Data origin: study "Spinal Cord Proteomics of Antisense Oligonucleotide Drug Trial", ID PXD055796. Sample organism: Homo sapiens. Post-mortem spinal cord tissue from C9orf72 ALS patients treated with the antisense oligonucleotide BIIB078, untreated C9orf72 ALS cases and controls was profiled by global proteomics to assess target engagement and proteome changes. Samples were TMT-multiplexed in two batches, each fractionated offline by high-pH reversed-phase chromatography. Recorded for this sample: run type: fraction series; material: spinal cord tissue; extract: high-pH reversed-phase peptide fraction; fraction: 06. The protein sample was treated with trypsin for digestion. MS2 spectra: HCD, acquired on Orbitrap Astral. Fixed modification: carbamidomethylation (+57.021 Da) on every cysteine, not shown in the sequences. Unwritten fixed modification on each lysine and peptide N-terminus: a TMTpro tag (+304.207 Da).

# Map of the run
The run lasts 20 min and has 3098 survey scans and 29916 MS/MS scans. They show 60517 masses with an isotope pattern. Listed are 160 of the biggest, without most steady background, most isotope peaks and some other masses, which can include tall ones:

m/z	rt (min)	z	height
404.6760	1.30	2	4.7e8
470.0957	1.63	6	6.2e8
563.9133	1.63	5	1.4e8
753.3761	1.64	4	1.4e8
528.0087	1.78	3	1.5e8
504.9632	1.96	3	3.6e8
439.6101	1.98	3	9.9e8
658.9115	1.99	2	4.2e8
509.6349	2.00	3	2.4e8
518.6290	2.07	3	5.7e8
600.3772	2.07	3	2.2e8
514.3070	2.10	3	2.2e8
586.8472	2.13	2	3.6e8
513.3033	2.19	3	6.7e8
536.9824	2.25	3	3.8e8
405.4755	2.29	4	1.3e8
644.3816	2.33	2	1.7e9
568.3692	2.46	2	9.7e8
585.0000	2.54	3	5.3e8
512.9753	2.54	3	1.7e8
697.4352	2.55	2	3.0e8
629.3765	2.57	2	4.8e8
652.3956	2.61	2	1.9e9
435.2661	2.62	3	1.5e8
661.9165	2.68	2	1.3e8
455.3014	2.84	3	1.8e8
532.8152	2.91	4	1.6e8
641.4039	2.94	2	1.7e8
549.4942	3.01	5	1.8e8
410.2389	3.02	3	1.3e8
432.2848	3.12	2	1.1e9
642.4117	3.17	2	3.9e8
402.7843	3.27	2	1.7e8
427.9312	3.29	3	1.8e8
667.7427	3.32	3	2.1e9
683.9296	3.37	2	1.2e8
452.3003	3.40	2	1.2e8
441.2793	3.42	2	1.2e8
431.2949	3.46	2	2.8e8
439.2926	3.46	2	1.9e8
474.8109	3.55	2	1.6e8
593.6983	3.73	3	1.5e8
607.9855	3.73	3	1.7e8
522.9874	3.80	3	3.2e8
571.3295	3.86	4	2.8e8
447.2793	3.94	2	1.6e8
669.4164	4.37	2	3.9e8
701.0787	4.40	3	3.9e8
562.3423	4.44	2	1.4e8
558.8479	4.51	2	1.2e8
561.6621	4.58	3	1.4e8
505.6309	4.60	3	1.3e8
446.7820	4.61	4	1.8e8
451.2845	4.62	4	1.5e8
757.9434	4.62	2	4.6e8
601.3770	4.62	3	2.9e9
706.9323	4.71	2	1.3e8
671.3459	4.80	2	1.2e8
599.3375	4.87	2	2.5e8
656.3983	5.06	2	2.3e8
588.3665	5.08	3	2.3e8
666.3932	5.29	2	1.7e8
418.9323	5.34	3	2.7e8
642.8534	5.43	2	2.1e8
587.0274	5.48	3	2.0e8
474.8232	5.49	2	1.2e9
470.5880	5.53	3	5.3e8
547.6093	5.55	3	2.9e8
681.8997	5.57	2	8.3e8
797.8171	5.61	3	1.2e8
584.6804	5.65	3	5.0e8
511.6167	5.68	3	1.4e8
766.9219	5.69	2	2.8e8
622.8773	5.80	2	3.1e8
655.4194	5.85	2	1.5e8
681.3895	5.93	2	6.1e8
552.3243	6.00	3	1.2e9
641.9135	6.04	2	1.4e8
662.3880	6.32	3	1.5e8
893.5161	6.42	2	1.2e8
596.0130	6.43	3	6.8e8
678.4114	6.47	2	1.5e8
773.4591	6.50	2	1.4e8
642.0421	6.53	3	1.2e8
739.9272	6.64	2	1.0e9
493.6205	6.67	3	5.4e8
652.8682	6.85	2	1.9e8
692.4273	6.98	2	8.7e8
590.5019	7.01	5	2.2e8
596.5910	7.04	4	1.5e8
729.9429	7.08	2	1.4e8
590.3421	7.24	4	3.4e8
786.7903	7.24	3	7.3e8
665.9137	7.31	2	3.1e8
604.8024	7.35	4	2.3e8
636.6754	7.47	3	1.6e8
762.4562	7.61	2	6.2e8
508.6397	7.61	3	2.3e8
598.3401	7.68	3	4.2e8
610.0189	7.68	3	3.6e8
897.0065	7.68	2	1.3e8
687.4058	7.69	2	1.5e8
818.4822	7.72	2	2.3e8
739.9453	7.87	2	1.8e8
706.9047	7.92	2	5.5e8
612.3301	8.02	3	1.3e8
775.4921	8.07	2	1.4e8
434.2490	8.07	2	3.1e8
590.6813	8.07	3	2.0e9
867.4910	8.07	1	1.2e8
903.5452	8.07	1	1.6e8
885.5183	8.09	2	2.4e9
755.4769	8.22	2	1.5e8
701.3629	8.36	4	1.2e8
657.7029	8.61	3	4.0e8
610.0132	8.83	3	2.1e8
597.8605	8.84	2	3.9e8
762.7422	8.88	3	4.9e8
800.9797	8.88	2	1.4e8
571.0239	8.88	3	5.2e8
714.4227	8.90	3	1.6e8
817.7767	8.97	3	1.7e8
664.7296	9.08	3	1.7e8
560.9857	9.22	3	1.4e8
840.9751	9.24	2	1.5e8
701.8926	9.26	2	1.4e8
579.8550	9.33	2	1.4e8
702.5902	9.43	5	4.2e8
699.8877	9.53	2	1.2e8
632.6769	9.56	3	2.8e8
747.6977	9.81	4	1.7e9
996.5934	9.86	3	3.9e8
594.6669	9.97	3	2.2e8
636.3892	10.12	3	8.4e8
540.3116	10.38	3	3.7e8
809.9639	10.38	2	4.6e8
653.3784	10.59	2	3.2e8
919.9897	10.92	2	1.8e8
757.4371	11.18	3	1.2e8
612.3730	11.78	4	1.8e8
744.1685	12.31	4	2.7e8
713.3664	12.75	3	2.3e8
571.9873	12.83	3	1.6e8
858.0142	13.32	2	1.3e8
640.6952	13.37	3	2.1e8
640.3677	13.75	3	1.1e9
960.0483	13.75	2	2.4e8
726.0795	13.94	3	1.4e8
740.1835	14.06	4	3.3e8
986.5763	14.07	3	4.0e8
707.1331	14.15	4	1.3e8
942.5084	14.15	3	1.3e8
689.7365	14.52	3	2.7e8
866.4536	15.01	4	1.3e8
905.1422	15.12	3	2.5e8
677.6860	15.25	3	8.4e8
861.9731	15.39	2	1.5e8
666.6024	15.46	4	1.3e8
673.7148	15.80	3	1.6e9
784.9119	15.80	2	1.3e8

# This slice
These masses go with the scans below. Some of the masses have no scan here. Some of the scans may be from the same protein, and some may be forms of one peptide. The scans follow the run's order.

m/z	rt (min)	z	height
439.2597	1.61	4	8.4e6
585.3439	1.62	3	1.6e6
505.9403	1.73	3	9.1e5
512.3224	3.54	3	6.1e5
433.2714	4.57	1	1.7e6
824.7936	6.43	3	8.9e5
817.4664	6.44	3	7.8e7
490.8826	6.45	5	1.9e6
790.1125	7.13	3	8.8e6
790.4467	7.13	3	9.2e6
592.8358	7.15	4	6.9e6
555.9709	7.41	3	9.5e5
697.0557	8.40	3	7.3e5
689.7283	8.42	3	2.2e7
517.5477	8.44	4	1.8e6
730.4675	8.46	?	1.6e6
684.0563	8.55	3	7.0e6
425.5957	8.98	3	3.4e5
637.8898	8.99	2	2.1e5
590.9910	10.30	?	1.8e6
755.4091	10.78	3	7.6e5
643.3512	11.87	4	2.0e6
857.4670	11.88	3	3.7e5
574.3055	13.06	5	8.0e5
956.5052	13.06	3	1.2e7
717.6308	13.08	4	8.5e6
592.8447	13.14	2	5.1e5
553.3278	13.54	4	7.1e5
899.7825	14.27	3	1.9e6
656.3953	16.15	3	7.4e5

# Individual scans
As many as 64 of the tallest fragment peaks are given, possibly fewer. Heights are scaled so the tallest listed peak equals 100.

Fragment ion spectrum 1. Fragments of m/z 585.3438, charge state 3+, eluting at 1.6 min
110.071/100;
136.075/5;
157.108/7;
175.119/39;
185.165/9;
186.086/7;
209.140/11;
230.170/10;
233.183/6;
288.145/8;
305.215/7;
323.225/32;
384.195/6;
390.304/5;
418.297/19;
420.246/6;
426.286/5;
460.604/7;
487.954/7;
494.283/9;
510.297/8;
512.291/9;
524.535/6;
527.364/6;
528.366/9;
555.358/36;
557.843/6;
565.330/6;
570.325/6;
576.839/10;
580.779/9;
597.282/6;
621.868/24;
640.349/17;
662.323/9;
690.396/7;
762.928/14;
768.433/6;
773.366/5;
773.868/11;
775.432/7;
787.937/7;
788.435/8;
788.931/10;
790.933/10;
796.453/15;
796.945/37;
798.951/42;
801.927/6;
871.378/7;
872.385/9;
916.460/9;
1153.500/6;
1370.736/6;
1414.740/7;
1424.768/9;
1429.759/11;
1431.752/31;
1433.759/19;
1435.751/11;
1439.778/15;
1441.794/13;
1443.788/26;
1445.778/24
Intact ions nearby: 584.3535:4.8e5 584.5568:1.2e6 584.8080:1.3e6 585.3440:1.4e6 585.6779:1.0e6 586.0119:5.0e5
ID: TKFEQHTVR
Reliability: very strong, 99%
Protein: Mitofusin-2 (MFN2, O95140)
What each peak is:
mz,ion
110.07,immonium H
157.11,y1-H2O
175.12,y1
305.22,intact tag
494.28,y4-H2O
512.29,y4
557.84,b4^2
621.87,b5^2
640.35,y5
690.40,b6^2
916.46,y7

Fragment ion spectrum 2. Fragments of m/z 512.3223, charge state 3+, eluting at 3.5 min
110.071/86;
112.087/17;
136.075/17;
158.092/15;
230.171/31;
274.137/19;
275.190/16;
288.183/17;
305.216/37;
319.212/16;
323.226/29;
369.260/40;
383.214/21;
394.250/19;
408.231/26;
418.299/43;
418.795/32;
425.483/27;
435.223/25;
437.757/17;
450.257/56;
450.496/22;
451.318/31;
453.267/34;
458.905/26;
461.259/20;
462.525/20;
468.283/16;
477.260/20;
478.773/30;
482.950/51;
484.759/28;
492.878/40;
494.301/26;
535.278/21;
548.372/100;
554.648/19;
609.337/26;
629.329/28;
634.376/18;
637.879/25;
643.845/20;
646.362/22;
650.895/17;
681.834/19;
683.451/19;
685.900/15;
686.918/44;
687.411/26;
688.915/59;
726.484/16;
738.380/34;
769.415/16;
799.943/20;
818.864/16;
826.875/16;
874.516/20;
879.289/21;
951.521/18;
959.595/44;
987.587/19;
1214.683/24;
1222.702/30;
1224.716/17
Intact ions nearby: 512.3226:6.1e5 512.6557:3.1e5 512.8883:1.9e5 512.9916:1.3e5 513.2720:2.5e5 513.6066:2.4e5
ID: RNELGLPK
Reliability: strong, 90%
Protein: Proto-oncogene vav (VAV1, P15498)
What each peak is:
mz,ion
112.09,immonium R-NH3
288.18,b2^2
305.22,intact tag
437.76,b5^2
451.32,y1
494.30,b6^2
548.37,y2
874.52,b5
959.60,a6
987.59,b6

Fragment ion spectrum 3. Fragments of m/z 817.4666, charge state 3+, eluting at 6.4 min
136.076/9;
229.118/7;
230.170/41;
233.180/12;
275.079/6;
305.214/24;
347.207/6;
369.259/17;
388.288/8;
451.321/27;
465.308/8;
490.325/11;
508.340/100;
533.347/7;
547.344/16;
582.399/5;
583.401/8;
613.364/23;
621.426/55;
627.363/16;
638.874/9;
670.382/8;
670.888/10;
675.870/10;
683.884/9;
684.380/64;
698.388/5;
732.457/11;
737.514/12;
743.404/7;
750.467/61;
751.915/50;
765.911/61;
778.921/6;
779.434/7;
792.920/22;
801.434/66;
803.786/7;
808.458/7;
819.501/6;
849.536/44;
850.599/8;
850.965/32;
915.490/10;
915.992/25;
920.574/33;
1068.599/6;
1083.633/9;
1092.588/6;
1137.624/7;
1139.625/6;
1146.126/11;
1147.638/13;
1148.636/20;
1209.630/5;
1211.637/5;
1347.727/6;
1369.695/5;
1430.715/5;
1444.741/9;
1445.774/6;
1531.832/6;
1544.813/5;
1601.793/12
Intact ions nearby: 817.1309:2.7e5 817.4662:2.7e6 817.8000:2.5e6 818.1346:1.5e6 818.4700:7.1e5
ID: KIENCNYAVELGK
Reliability: weak, 50%
Other candidates: KLENCNYAVELGK - weak, 50%
These differ only by I and L, which have the same mass.
Protein: Plastin-3 (PLS3, P13797) (or a close relative)
What each peak is (best match):
mz,ion
136.08,immonium Y
229.12,internal VE
275.08,internal NC
305.21,intact tag
369.26,b1^2
451.32,y1
490.33,b3^2
508.34,y2
547.34,b4^2
621.43,y3
627.36,b5^2
675.87,b6-NH3^2
684.38,b6^2
732.46,y4-H2O
737.51,b1
750.47,y4
765.91,b7^2
792.92,b8-NH3^2
801.43,b8^2
849.54,y5
850.60,b2
850.97,b9^2
915.49,b10^2
920.57,y6
1083.63,y7

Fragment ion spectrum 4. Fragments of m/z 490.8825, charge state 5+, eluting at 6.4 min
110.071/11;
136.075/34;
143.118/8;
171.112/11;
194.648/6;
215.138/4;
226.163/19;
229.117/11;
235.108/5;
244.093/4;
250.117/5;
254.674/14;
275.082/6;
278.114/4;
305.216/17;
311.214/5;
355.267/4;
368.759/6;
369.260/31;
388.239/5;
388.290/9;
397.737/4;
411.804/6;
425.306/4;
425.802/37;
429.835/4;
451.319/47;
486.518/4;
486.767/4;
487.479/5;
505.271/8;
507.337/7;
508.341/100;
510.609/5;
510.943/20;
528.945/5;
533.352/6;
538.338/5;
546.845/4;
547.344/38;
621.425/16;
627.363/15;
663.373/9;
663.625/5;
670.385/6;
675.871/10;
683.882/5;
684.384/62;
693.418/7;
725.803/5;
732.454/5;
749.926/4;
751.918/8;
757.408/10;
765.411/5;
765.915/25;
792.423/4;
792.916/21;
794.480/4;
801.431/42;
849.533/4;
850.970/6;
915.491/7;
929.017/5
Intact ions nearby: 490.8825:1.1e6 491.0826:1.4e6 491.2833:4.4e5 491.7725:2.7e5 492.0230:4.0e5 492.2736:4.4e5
ID: KIENCNYAVELGK
Reliability: weak, 50%
Other candidates: KLENCNYAVELGK - weak, 50%
These differ only by I and L, which have the same mass.
Protein: Plastin-3 (PLS3, P13797) (or a close relative)
What each peak is (best match):
mz,ion
136.08,immonium Y
143.12,internal AV-CO
171.11,internal AV
226.16,y1^2
229.12,internal VE
235.11,internal YA
244.09,internal EN
250.12,internal NY-CO
254.67,y2^2
275.08,internal NC
278.11,internal NY
305.22,intact tag
311.21,y3^2
369.26,b1^2
425.80,b2^2
451.32,y1
487.48,prec-NH3^5
508.34,y2
538.34,b4-H2O^2
547.34,b4^2
621.43,y3
627.36,b5^2
675.87,b6-NH3^2
684.38,b6^2
732.45,y4-H2O
757.41,b7-NH3^2
765.92,b7^2
792.42,b8-H2O^2
792.92,b8-NH3^2
801.43,b8^2
849.53,y5
850.97,b9^2
915.49,b10^2

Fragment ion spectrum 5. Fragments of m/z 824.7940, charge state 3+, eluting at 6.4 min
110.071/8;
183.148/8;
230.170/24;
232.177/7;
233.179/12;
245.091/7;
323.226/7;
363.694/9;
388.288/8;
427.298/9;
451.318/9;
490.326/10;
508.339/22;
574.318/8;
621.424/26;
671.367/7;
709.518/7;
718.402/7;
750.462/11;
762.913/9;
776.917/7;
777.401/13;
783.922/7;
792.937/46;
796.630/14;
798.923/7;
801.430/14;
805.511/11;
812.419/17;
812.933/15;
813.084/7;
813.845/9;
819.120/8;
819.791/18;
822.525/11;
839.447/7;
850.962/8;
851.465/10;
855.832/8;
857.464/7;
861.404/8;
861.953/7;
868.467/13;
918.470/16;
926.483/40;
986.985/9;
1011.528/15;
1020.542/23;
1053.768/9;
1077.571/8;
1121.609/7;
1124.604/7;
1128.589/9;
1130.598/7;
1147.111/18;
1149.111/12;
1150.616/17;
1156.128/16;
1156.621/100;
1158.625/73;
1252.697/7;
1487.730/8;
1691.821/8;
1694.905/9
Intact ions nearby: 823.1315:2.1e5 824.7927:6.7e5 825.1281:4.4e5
ID: no peptide assigned

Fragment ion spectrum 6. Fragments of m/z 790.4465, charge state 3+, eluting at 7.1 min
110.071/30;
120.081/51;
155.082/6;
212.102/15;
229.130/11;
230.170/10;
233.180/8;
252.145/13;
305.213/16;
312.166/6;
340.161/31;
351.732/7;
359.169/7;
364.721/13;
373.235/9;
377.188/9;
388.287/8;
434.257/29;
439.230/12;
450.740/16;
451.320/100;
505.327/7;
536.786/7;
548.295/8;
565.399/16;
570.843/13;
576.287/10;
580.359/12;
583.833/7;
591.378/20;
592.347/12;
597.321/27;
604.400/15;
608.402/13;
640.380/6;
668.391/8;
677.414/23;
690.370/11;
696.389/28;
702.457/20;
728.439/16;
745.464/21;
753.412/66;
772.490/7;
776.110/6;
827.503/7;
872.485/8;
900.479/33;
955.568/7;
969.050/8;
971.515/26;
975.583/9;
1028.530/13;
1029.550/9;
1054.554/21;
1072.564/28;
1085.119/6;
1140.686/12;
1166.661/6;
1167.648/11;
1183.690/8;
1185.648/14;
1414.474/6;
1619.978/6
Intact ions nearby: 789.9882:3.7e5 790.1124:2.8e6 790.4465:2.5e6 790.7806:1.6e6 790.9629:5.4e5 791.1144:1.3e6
ID: EYVGFATLPNQ(deam)VHRK picked at isotope +1
Reliability: moderate, 70%
Other candidates: EYVGFATLPN(deam)QVHRK picked at isotope +1 - very weak, 15%
Protein: Septin-4 (SEPTIN4, O43236)
What each peak is (best match):
mz,ion
110.07,immonium H
120.08,immonium F
212.10,internal PN
305.21,intact tag
434.26,b1
451.32,y1
583.83,y7-NH3^2
592.35,y7^2
597.32,b2
640.38,y8-NH3^2
668.39,a3
696.39,b3
753.41,b4
872.49,a5
900.48,b5
955.57,y5-NH3
971.52,b6
1054.55,b7-H2O
1072.56,b7
1166.66,y7-NH3
1167.65,b8-H2O
1183.69,y7
1185.65,b8

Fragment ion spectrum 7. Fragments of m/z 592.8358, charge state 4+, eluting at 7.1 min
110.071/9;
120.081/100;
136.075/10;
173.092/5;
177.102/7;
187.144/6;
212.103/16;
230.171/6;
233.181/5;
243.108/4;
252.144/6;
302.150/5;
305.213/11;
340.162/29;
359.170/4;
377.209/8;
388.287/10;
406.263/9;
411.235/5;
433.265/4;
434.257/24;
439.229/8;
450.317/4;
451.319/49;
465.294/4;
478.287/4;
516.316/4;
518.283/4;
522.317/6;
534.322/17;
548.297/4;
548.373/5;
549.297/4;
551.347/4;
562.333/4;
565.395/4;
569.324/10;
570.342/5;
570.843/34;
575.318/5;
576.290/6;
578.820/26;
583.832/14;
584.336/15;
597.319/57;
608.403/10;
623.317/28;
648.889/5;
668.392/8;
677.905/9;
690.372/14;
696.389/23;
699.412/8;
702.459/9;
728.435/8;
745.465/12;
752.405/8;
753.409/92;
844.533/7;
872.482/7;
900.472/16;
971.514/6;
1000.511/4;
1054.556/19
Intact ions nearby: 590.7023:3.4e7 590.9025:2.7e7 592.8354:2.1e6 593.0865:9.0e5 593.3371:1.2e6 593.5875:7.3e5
ID: EYVGFATLPNQVHR(cit)K
Reliability: strong, 90%
Protein: Septin-4 (SEPTIN4, O43236)
What each peak is:
mz,ion
110.07,immonium H
120.08,immonium F
136.08,immonium Y
173.09,internal AT
212.10,internal PN
243.11,internal NQ
305.21,intact tag
340.16,internal PNQ
406.26,a1
434.26,b1
439.23,internal PNQV
451.32,y1
478.29,y5-NH3^2
569.32,a2
576.29,internal PNQVH
583.83,y7-NH3^2
584.34,y7-NH3^2+i
597.32,b2
608.40,y2
648.89,y8^2
668.39,a3
696.39,b3
699.41,y9^2
728.44,y3-NH3
745.47,y3
753.41,b4
844.53,y4
872.48,a5
900.47,b5
971.51,b6
1054.56,b7-H2O

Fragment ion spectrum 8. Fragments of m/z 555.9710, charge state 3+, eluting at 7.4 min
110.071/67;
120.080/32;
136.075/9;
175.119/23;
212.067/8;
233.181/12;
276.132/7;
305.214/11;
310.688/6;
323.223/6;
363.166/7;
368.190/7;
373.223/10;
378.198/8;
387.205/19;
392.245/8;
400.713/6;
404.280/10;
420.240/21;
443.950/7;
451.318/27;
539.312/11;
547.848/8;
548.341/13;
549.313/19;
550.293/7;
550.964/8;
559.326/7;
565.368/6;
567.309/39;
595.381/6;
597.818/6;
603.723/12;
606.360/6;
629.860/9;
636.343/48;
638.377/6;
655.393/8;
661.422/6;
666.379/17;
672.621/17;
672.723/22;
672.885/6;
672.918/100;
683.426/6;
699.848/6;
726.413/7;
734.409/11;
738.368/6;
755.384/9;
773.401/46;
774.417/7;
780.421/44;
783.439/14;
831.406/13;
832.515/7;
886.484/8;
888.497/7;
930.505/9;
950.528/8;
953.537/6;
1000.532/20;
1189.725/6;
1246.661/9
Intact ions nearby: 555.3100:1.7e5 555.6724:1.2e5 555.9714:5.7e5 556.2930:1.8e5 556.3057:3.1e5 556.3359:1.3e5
ID: DFVNLHSFQVR
Reliability: very strong, 99%
Protein: Proto-oncogene vav (VAV1, P15498)
What each peak is:
mz,ion
110.07,immonium H
120.08,immonium F
175.12,y1
276.13,internal FQ
305.21,intact tag
363.17,internal SFQ
378.20,y6-H2O^2
387.21,y6^2
392.25,a1
420.24,b1
539.31,a2
549.31,y4
550.29,y9^2
567.31,b2
636.34,y5
638.38,a3
666.38,b3
755.38,y6-H2O
773.40,y6
780.42,b4
886.48,y7
1000.53,y8
1246.66,y10

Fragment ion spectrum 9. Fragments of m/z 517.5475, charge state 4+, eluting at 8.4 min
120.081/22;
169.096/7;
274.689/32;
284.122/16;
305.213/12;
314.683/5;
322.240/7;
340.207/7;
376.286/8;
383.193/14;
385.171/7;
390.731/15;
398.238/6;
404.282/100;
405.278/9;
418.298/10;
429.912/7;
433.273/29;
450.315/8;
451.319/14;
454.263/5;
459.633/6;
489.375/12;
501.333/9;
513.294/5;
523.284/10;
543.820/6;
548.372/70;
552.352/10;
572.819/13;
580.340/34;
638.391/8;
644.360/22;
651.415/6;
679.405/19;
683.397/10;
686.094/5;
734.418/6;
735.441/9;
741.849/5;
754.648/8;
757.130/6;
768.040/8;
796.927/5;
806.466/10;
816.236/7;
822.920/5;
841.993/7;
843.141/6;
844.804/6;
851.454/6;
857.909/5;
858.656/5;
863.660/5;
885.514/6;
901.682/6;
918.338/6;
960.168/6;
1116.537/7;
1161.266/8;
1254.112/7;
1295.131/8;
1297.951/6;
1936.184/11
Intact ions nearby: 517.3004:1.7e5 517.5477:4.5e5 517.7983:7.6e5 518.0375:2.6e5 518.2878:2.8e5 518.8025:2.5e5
ID: QFVTPADVVSGNPK
Reliability: very strong, 99%
Protein: Plastin-3 (PLS3, P13797) (or a close relative)
What each peak is:
mz,ion
120.08,immonium F
274.69,y2^2
284.12,internal PAD
305.21,intact tag
383.19,internal PADV
385.17,internal TPAD
405.28,a1
433.27,b1
451.32,y1
513.29,prec-NH3^4
548.37,y2
552.35,a2
580.34,b2
644.36,y10^2
651.42,a3
679.41,b3
806.47,y5

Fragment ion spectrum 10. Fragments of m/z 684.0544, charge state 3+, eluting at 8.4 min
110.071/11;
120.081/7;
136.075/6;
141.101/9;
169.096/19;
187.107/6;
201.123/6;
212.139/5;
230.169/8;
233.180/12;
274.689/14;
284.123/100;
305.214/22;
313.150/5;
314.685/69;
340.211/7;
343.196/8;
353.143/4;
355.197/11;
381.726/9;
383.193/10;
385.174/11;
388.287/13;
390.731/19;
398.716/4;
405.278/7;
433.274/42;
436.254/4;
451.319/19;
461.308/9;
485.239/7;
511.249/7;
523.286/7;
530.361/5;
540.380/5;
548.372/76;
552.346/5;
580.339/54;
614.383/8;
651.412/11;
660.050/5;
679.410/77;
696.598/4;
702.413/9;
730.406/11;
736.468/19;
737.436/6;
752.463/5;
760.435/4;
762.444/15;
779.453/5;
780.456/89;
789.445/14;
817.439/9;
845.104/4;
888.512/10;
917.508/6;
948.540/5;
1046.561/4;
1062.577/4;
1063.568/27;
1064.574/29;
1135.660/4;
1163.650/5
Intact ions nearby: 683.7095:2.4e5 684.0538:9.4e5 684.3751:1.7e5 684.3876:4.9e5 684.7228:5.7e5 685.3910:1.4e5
Relative to scan 9, this peptide measures about 17.02 Da lighter. Shared peaks include scan 9's b1, b2, b3, y1, y2 and y2^2. Shifted by that mass: scan 9's y5 to 789.45.
ID: QFVTPADVVSGN(-nh3)PK
Reliability: moderate, 70%
Protein: Plastin-3 (PLS3, P13797) (or a close relative), if the peptide is right
What each peak is:
mz,ion
120.08,immonium F
141.10,internal PA-CO
169.10,internal PA
187.11,internal VS
201.12,internal VT
274.69,y2^2
284.12,internal PAD
305.21,intact tag
314.69,y3-NH3^2
343.20,y4-NH3^2
383.19,internal PADV
385.17,internal TPAD
405.28,a1
433.27,b1
436.25,y6-NH3^2
451.32,y1
530.36,y2-H2O
548.37,y2
552.35,a2
580.34,b2
651.41,a3
679.41,b3
702.41,y4
752.46,a4
762.44,b4-H2O
780.46,b4
789.45,y5
888.51,y6
948.54,b6
1046.56,b7-NH3
1063.57,b7
1064.57,b7+i

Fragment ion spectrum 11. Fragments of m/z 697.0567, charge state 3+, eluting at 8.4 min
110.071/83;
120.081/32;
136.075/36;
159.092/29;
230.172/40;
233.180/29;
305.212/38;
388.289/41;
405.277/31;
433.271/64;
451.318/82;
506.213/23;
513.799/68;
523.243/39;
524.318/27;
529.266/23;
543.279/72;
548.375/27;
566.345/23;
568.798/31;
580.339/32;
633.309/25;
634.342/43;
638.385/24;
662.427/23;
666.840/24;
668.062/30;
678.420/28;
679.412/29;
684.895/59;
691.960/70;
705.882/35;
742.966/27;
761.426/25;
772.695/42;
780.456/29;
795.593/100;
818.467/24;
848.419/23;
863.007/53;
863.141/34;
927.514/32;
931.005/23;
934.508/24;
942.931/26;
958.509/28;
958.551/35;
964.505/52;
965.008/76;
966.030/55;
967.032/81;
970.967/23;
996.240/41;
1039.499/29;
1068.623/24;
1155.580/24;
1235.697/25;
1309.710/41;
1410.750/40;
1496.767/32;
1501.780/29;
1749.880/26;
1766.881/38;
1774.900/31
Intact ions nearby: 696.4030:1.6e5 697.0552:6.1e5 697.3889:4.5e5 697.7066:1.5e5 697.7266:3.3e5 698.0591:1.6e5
ID: no peptide assigned

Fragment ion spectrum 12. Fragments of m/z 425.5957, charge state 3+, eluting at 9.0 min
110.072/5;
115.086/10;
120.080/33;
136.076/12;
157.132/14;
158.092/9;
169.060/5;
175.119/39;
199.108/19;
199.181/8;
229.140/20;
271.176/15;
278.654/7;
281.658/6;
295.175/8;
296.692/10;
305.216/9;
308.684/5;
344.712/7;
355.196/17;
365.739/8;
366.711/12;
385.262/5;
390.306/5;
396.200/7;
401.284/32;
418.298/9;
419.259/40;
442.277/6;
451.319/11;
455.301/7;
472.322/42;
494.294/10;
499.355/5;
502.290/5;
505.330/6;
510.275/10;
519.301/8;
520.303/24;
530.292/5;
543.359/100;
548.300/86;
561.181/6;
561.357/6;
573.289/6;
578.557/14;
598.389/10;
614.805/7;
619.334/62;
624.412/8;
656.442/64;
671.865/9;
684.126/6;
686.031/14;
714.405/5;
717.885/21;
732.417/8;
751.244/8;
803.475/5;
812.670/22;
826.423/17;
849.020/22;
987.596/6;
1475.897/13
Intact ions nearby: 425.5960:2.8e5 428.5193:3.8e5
ID: NEALAALLR
Reliability: very strong, 99%
Protein: Plastin-3 (PLS3, P13797)
What each peak is:
mz,ion
158.09,y1-NH3
175.12,y1
271.18,y2-NH3
401.28,y3
419.26,b1
455.30,y4-NH3
472.32,y4
520.30,a2
530.29,b2-H2O
543.36,y5
548.30,b2
619.33,b3
656.44,y6
714.41,b4-H2O
732.42,b4

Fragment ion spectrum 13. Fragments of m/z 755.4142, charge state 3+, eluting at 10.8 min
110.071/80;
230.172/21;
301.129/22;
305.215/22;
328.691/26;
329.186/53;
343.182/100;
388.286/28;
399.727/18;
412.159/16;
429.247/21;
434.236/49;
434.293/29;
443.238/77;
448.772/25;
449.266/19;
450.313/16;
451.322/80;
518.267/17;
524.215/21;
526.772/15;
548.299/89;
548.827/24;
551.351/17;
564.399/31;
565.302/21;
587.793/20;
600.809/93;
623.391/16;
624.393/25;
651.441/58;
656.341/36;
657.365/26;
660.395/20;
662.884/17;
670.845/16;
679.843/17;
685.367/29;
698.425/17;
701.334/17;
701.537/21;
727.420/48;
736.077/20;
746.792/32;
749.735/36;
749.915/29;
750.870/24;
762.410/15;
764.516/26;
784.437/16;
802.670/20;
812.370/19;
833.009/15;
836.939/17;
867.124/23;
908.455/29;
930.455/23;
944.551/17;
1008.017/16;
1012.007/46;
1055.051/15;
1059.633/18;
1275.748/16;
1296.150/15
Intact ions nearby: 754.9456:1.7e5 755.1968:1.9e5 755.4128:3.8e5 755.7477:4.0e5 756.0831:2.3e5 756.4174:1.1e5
ID: QDHLSWEWNLSIK
Reliability: very strong, 99%
Protein: Rho GDP-dissociation inhibitor 2 (ARHGDIB, P52566)
What each peak is:
mz,ion
110.07,immonium H
301.13,internal WN
305.22,intact tag
343.18,b3^2
399.73,b4^2
434.24,b5-H2O^2
434.29,y1-NH3
443.24,b5^2
451.32,y1
548.30,b2
564.40,y2
600.81,b7^2
651.44,y3
657.37,a3
685.37,b3
749.74,prec-NH3^3
750.87,b9^2
764.52,y4

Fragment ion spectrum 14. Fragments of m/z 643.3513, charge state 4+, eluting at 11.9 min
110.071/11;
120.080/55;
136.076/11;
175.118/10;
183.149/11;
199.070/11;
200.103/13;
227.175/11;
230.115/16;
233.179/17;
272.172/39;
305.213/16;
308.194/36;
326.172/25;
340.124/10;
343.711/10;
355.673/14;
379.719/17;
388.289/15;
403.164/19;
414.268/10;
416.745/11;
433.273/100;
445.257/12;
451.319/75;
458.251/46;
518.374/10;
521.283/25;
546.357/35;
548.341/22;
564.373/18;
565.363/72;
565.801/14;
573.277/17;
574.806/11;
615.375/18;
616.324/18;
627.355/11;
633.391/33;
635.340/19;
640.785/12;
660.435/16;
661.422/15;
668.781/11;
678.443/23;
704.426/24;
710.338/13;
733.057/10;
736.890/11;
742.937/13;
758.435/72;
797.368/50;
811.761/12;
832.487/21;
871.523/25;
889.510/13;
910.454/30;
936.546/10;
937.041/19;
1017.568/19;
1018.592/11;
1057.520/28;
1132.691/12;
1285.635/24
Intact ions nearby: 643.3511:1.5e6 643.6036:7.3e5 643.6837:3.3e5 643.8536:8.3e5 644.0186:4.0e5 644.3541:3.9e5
ID: QLSAQGQMTQLCELINK
Reliability: very strong, 99%
Protein: COP9 signalosome complex subunit 3 (COPS3, Q9UNS2)
What each peak is:
mz,ion
305.21,intact tag
403.16,internal LCE
433.27,b1
451.32,y1
546.36,b2
548.34,y2-NH3
565.36,y2
615.38,b3-H2O
633.39,b3
660.44,y3-H2O
661.42,y3-NH3
678.44,y3
704.43,b4
832.49,b5
889.51,b6
1017.57,b7

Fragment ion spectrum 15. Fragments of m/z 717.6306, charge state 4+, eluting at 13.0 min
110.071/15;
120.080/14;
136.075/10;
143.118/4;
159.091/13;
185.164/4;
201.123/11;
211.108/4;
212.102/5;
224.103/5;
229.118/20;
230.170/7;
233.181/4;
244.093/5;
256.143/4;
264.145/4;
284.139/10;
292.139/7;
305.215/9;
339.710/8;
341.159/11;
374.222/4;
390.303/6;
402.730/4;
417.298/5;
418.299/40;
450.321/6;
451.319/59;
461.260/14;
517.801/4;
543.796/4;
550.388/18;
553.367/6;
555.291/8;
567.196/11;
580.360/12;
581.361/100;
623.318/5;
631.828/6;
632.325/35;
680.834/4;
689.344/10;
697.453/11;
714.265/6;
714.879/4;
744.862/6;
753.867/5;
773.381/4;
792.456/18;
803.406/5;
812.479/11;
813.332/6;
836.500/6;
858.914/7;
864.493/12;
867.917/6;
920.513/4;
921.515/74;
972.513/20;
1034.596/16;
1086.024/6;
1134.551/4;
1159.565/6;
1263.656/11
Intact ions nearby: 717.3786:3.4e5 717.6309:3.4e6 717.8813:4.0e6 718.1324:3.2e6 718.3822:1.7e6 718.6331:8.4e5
ID: LYPWGIVEVENPGHCDFVK
Reliability: very strong, 99%
Protein: Septin-4 (SEPTIN4, O43236)
What each peak is:
mz,ion
110.07,immonium H
120.08,immonium F
136.08,immonium Y
159.09,immonium W
201.12,internal VE-CO
211.11,internal VE-H2O
212.10,internal NP
229.12,internal VE
244.09,internal EN
256.14,internal PW-CO
284.14,internal PW
292.14,internal PGH
305.22,intact tag
341.16,internal PWG
390.30,a1
418.30,b1
451.32,y1
550.39,y2
553.37,a2
555.29,y6^2
567.20,internal PGHCD
581.36,b2
623.32,y8-H2O^2
632.33,y8^2
680.83,y9-NH3^2
689.34,y9^2
697.45,y3
714.27,internal PGHCDF
744.86,y10-H2O^2
753.87,y10^2
803.41,y11^2
812.48,y4
836.50,a4
858.91,y12-H2O^2
864.49,b4
867.92,y12^2
921.52,b5
972.51,y5
1034.60,b6
1086.02,b16^2
1159.57,b17^2
1263.66,y8

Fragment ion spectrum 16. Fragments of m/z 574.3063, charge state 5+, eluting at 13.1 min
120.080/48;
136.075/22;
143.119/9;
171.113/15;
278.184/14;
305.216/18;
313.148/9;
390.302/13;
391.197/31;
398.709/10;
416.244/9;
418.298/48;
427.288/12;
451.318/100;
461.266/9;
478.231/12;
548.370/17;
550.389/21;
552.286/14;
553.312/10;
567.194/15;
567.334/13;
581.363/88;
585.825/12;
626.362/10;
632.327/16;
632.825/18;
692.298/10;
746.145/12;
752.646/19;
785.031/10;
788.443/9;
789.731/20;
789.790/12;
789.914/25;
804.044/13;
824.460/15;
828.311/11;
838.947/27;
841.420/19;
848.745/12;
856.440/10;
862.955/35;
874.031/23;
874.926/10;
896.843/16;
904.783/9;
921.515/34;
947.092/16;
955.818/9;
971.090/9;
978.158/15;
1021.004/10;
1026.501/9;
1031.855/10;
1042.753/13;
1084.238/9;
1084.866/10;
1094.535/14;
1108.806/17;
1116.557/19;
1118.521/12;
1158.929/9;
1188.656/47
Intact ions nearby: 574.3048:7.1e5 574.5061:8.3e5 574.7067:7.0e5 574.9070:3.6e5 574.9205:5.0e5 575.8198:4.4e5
The same neutral mass as scan 15, at another charge and at about the same time. The peaks in common include scan 15's b1, b2, b5, y1, y2 and y8^2.
ID: LYPWGIVEVENPGHCDFVK
Reliability: strong, 90%
Protein: Septin-4 (SEPTIN4, O43236)
What each peak is:
mz,ion
120.08,immonium F
136.08,immonium Y
305.22,intact tag
390.30,a1
418.30,b1
451.32,y1
550.39,y2
553.31,internal PWGIV
567.19,internal PGHCD
581.36,b2
632.33,y8^2
632.83,y8^2+i
921.52,b5

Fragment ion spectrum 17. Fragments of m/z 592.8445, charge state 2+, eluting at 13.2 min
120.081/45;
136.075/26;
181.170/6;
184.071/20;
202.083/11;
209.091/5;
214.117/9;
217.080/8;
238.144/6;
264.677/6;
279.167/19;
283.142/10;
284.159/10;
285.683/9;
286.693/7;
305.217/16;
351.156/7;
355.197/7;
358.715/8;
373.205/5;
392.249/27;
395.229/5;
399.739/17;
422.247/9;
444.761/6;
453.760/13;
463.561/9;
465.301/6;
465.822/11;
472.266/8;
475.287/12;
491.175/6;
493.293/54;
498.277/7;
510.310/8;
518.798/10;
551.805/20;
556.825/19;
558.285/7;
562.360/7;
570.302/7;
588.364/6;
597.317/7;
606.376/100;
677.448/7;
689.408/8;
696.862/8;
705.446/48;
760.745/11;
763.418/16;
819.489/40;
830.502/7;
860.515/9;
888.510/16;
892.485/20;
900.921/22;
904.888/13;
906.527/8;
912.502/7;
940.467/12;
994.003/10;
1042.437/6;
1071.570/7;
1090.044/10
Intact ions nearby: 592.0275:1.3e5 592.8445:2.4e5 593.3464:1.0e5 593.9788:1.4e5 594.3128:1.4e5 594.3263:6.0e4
ID: STLVNSLF
Reliability: very strong, 98%
Protein: Septin-4 (SEPTIN4, O43236)
What each peak is:
mz,ion
120.08,immonium F
184.07,internal NS-H2O
202.08,internal NS
214.12,internal VN
279.17,y2
305.22,intact tag
392.25,b1
465.30,a2
475.29,b2-H2O
493.29,b2
588.36,b3-H2O
606.38,b3
677.45,a4
705.45,b4
819.49,b5
888.51,b6-H2O
906.53,b6

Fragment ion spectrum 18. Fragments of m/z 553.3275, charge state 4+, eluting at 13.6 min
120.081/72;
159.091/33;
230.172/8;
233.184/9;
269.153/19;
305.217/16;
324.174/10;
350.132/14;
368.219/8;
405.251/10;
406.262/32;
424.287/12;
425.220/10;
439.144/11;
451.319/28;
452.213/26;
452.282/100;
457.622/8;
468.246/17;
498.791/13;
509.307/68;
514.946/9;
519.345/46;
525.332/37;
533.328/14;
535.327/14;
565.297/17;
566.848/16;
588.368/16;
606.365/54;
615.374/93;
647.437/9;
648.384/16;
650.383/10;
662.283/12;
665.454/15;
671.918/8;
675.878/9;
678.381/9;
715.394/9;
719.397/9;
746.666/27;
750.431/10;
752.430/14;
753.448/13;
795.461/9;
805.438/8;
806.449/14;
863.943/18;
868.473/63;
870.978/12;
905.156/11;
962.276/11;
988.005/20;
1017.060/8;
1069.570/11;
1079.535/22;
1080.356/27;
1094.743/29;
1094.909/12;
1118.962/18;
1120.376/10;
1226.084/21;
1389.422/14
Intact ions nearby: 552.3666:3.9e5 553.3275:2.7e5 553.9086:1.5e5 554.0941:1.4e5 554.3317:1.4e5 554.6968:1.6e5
ID: TISFDIPPQEILTK
Reliability: very strong, 99%
Protein: Stomatin (STOM, P27105)
What each peak is:
mz,ion
120.08,immonium F
350.13,internal SFD
406.26,b1
451.32,y1
452.21,internal PPQE
468.25,internal PQEI
519.35,b2
565.30,internal PPQEI
566.85,y7^2
588.37,b3-H2O
606.37,y8-H2O^2
615.37,y8^2
647.44,y3-H2O
665.45,y3
671.92,y9^2
678.38,internal PPQEIL
753.45,b4
868.47,b5

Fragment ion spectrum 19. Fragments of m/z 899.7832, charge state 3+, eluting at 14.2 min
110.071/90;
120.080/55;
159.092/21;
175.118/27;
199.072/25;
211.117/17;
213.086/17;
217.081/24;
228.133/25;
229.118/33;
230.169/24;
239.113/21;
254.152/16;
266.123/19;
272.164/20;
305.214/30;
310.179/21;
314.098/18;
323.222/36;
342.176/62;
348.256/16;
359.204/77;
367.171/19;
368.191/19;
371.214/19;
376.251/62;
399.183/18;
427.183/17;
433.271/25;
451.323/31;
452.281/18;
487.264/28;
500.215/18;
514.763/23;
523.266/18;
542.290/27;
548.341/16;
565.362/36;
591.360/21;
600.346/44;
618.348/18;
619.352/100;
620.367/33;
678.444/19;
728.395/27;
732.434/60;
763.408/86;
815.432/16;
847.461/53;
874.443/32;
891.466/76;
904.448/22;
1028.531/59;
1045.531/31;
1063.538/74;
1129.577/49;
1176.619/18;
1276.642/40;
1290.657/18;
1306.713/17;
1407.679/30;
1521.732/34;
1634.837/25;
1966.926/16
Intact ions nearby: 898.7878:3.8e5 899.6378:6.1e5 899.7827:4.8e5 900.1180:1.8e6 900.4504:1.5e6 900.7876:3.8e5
ID: AGWLDSELNMFTHQYLQPSR
Reliability: very strong, 99%
Protein: Mitofusin-2 (MFN2, O95140)
What each peak is:
mz,ion
110.07,immonium H
120.08,immonium F
159.09,immonium W
175.12,y1
199.07,internal SE-H2O
211.12,internal TH-CO
217.08,internal SE
228.13,internal LN
229.12,internal LD
239.11,internal TH
266.12,internal HQ
305.21,intact tag
342.18,y3-NH3
348.26,a1
359.20,y3
367.17,internal THQ
376.25,b1
433.27,b2
487.26,y4
514.76,y8^2
591.36,a3
600.35,y5
619.35,b3
732.43,b4
763.41,y6
847.46,b5
874.44,y7-NH3
891.47,y7
1028.53,y8
1045.53,b7-H2O
1063.54,b7
1129.58,y9
1176.62,b8
1276.64,y10
1290.66,b9
1407.68,y11
1521.73,y12

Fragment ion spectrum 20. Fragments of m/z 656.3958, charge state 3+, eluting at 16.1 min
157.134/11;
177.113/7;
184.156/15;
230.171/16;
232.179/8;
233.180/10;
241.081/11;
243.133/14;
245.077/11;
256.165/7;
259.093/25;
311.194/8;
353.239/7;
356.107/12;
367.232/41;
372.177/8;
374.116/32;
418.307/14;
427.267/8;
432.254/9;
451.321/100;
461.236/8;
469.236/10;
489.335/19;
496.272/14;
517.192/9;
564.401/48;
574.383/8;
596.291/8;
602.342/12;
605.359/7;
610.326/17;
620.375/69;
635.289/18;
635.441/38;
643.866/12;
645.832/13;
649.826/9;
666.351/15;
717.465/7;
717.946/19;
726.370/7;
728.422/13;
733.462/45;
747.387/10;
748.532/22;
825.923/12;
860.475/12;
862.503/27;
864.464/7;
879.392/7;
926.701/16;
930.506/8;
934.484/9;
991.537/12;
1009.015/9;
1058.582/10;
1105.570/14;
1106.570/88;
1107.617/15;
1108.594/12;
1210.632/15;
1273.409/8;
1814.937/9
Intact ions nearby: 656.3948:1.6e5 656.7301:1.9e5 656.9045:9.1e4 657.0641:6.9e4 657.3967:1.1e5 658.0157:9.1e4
ID: LAMLEEDLLALK
Reliability: very strong, 99%
Protein: 3-hydroxyisobutyryl-CoA hydrolase, mitochondrial (HIBCH, Q6NVY1)
What each peak is:
mz,ion
241.08,internal EE-H2O
243.13,internal LE
245.08,internal ED
259.09,internal EE
356.11,internal EED-H2O
372.18,internal LEE
374.12,internal EED
451.32,y1
489.34,b2
564.40,y2
620.38,b3
635.44,y3
733.46,b4
748.53,y4
862.50,b5
991.54,b6
1106.57,b7

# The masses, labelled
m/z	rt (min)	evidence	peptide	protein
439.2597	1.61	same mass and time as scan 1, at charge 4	TKFEQHTVR	MFN2
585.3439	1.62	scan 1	TKFEQHTVR	MFN2
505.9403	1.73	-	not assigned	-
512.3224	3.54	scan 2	RNELGLPK	VAV1
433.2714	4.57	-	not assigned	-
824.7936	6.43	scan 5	not assigned	-
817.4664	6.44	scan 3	KIENCNYAVELGK (I or L uncertain)	PLS3 (or a close relative)
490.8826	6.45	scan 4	KIENCNYAVELGK (I or L uncertain)	PLS3 (or a close relative)
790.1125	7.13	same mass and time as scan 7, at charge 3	EYVGFATLPNQVHR(cit)K	SEPTIN4
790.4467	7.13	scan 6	EYVGFATLPNQ(deam)VHRK picked at isotope +1 (uncertain)	SEPTIN4
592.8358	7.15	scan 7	EYVGFATLPNQVHR(cit)K	SEPTIN4
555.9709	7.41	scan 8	DFVNLHSFQVR	VAV1
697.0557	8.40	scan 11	not assigned	-
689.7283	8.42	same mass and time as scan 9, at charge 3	QFVTPADVVSGNPK	PLS3 (or a close relative)
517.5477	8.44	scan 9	QFVTPADVVSGNPK	PLS3 (or a close relative)
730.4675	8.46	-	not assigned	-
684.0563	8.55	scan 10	QFVTPADVVSGN(-nh3)PK (uncertain)	PLS3 (or a close relative), if the peptide is right
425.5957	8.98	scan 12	NEALAALLR	PLS3
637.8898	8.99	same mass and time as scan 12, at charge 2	NEALAALLR	PLS3
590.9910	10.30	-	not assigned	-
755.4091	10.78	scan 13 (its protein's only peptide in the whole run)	QDHLSWEWNLSIK	ARHGDIB (rests on one peptide)
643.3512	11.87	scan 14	QLSAQGQMTQLCELINK	COPS3
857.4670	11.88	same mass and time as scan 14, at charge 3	QLSAQGQMTQLCELINK	COPS3
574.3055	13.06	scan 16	LYPWGIVEVENPGHCDFVK	SEPTIN4
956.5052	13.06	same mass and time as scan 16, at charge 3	LYPWGIVEVENPGHCDFVK	SEPTIN4
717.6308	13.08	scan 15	LYPWGIVEVENPGHCDFVK	SEPTIN4
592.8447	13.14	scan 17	STLVNSLF	SEPTIN4
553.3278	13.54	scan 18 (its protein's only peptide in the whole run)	TISFDIPPQEILTK	STOM (rests on one peptide)
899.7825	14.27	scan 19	AGWLDSELNMFTHQYLQPSR	MFN2
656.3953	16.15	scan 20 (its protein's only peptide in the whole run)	LAMLEEDLLALK	HIBCH (rests on one peptide)

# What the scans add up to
- Scans 1 and 19: 2 peptides of Mitofusin-2 (MFN2, O95140). These scans cover residues 356-364 and 738-757 of its 757 residues.
- Scans 2 and 8: 2 peptides of Proto-oncogene vav (VAV1, P15498). These scans cover residues 445-455 and 589-596 of its 845 residues.
- Scans 3, 4, 9 and 12: 3 peptides of Plastin-3 (PLS3, P13797). These scans cover residues 248-256, 351-364 and 459-471 of its 630 residues. 2 of the peptides could also come from a close relative. Scan 10 may belong here too.
- Scans 6, 7, 15, 16 and 17: 3 peptides of Septin-4 (SEPTIN4, O43236). These scans cover residues 123-137, 158-165 and 364-382 of its 478 residues.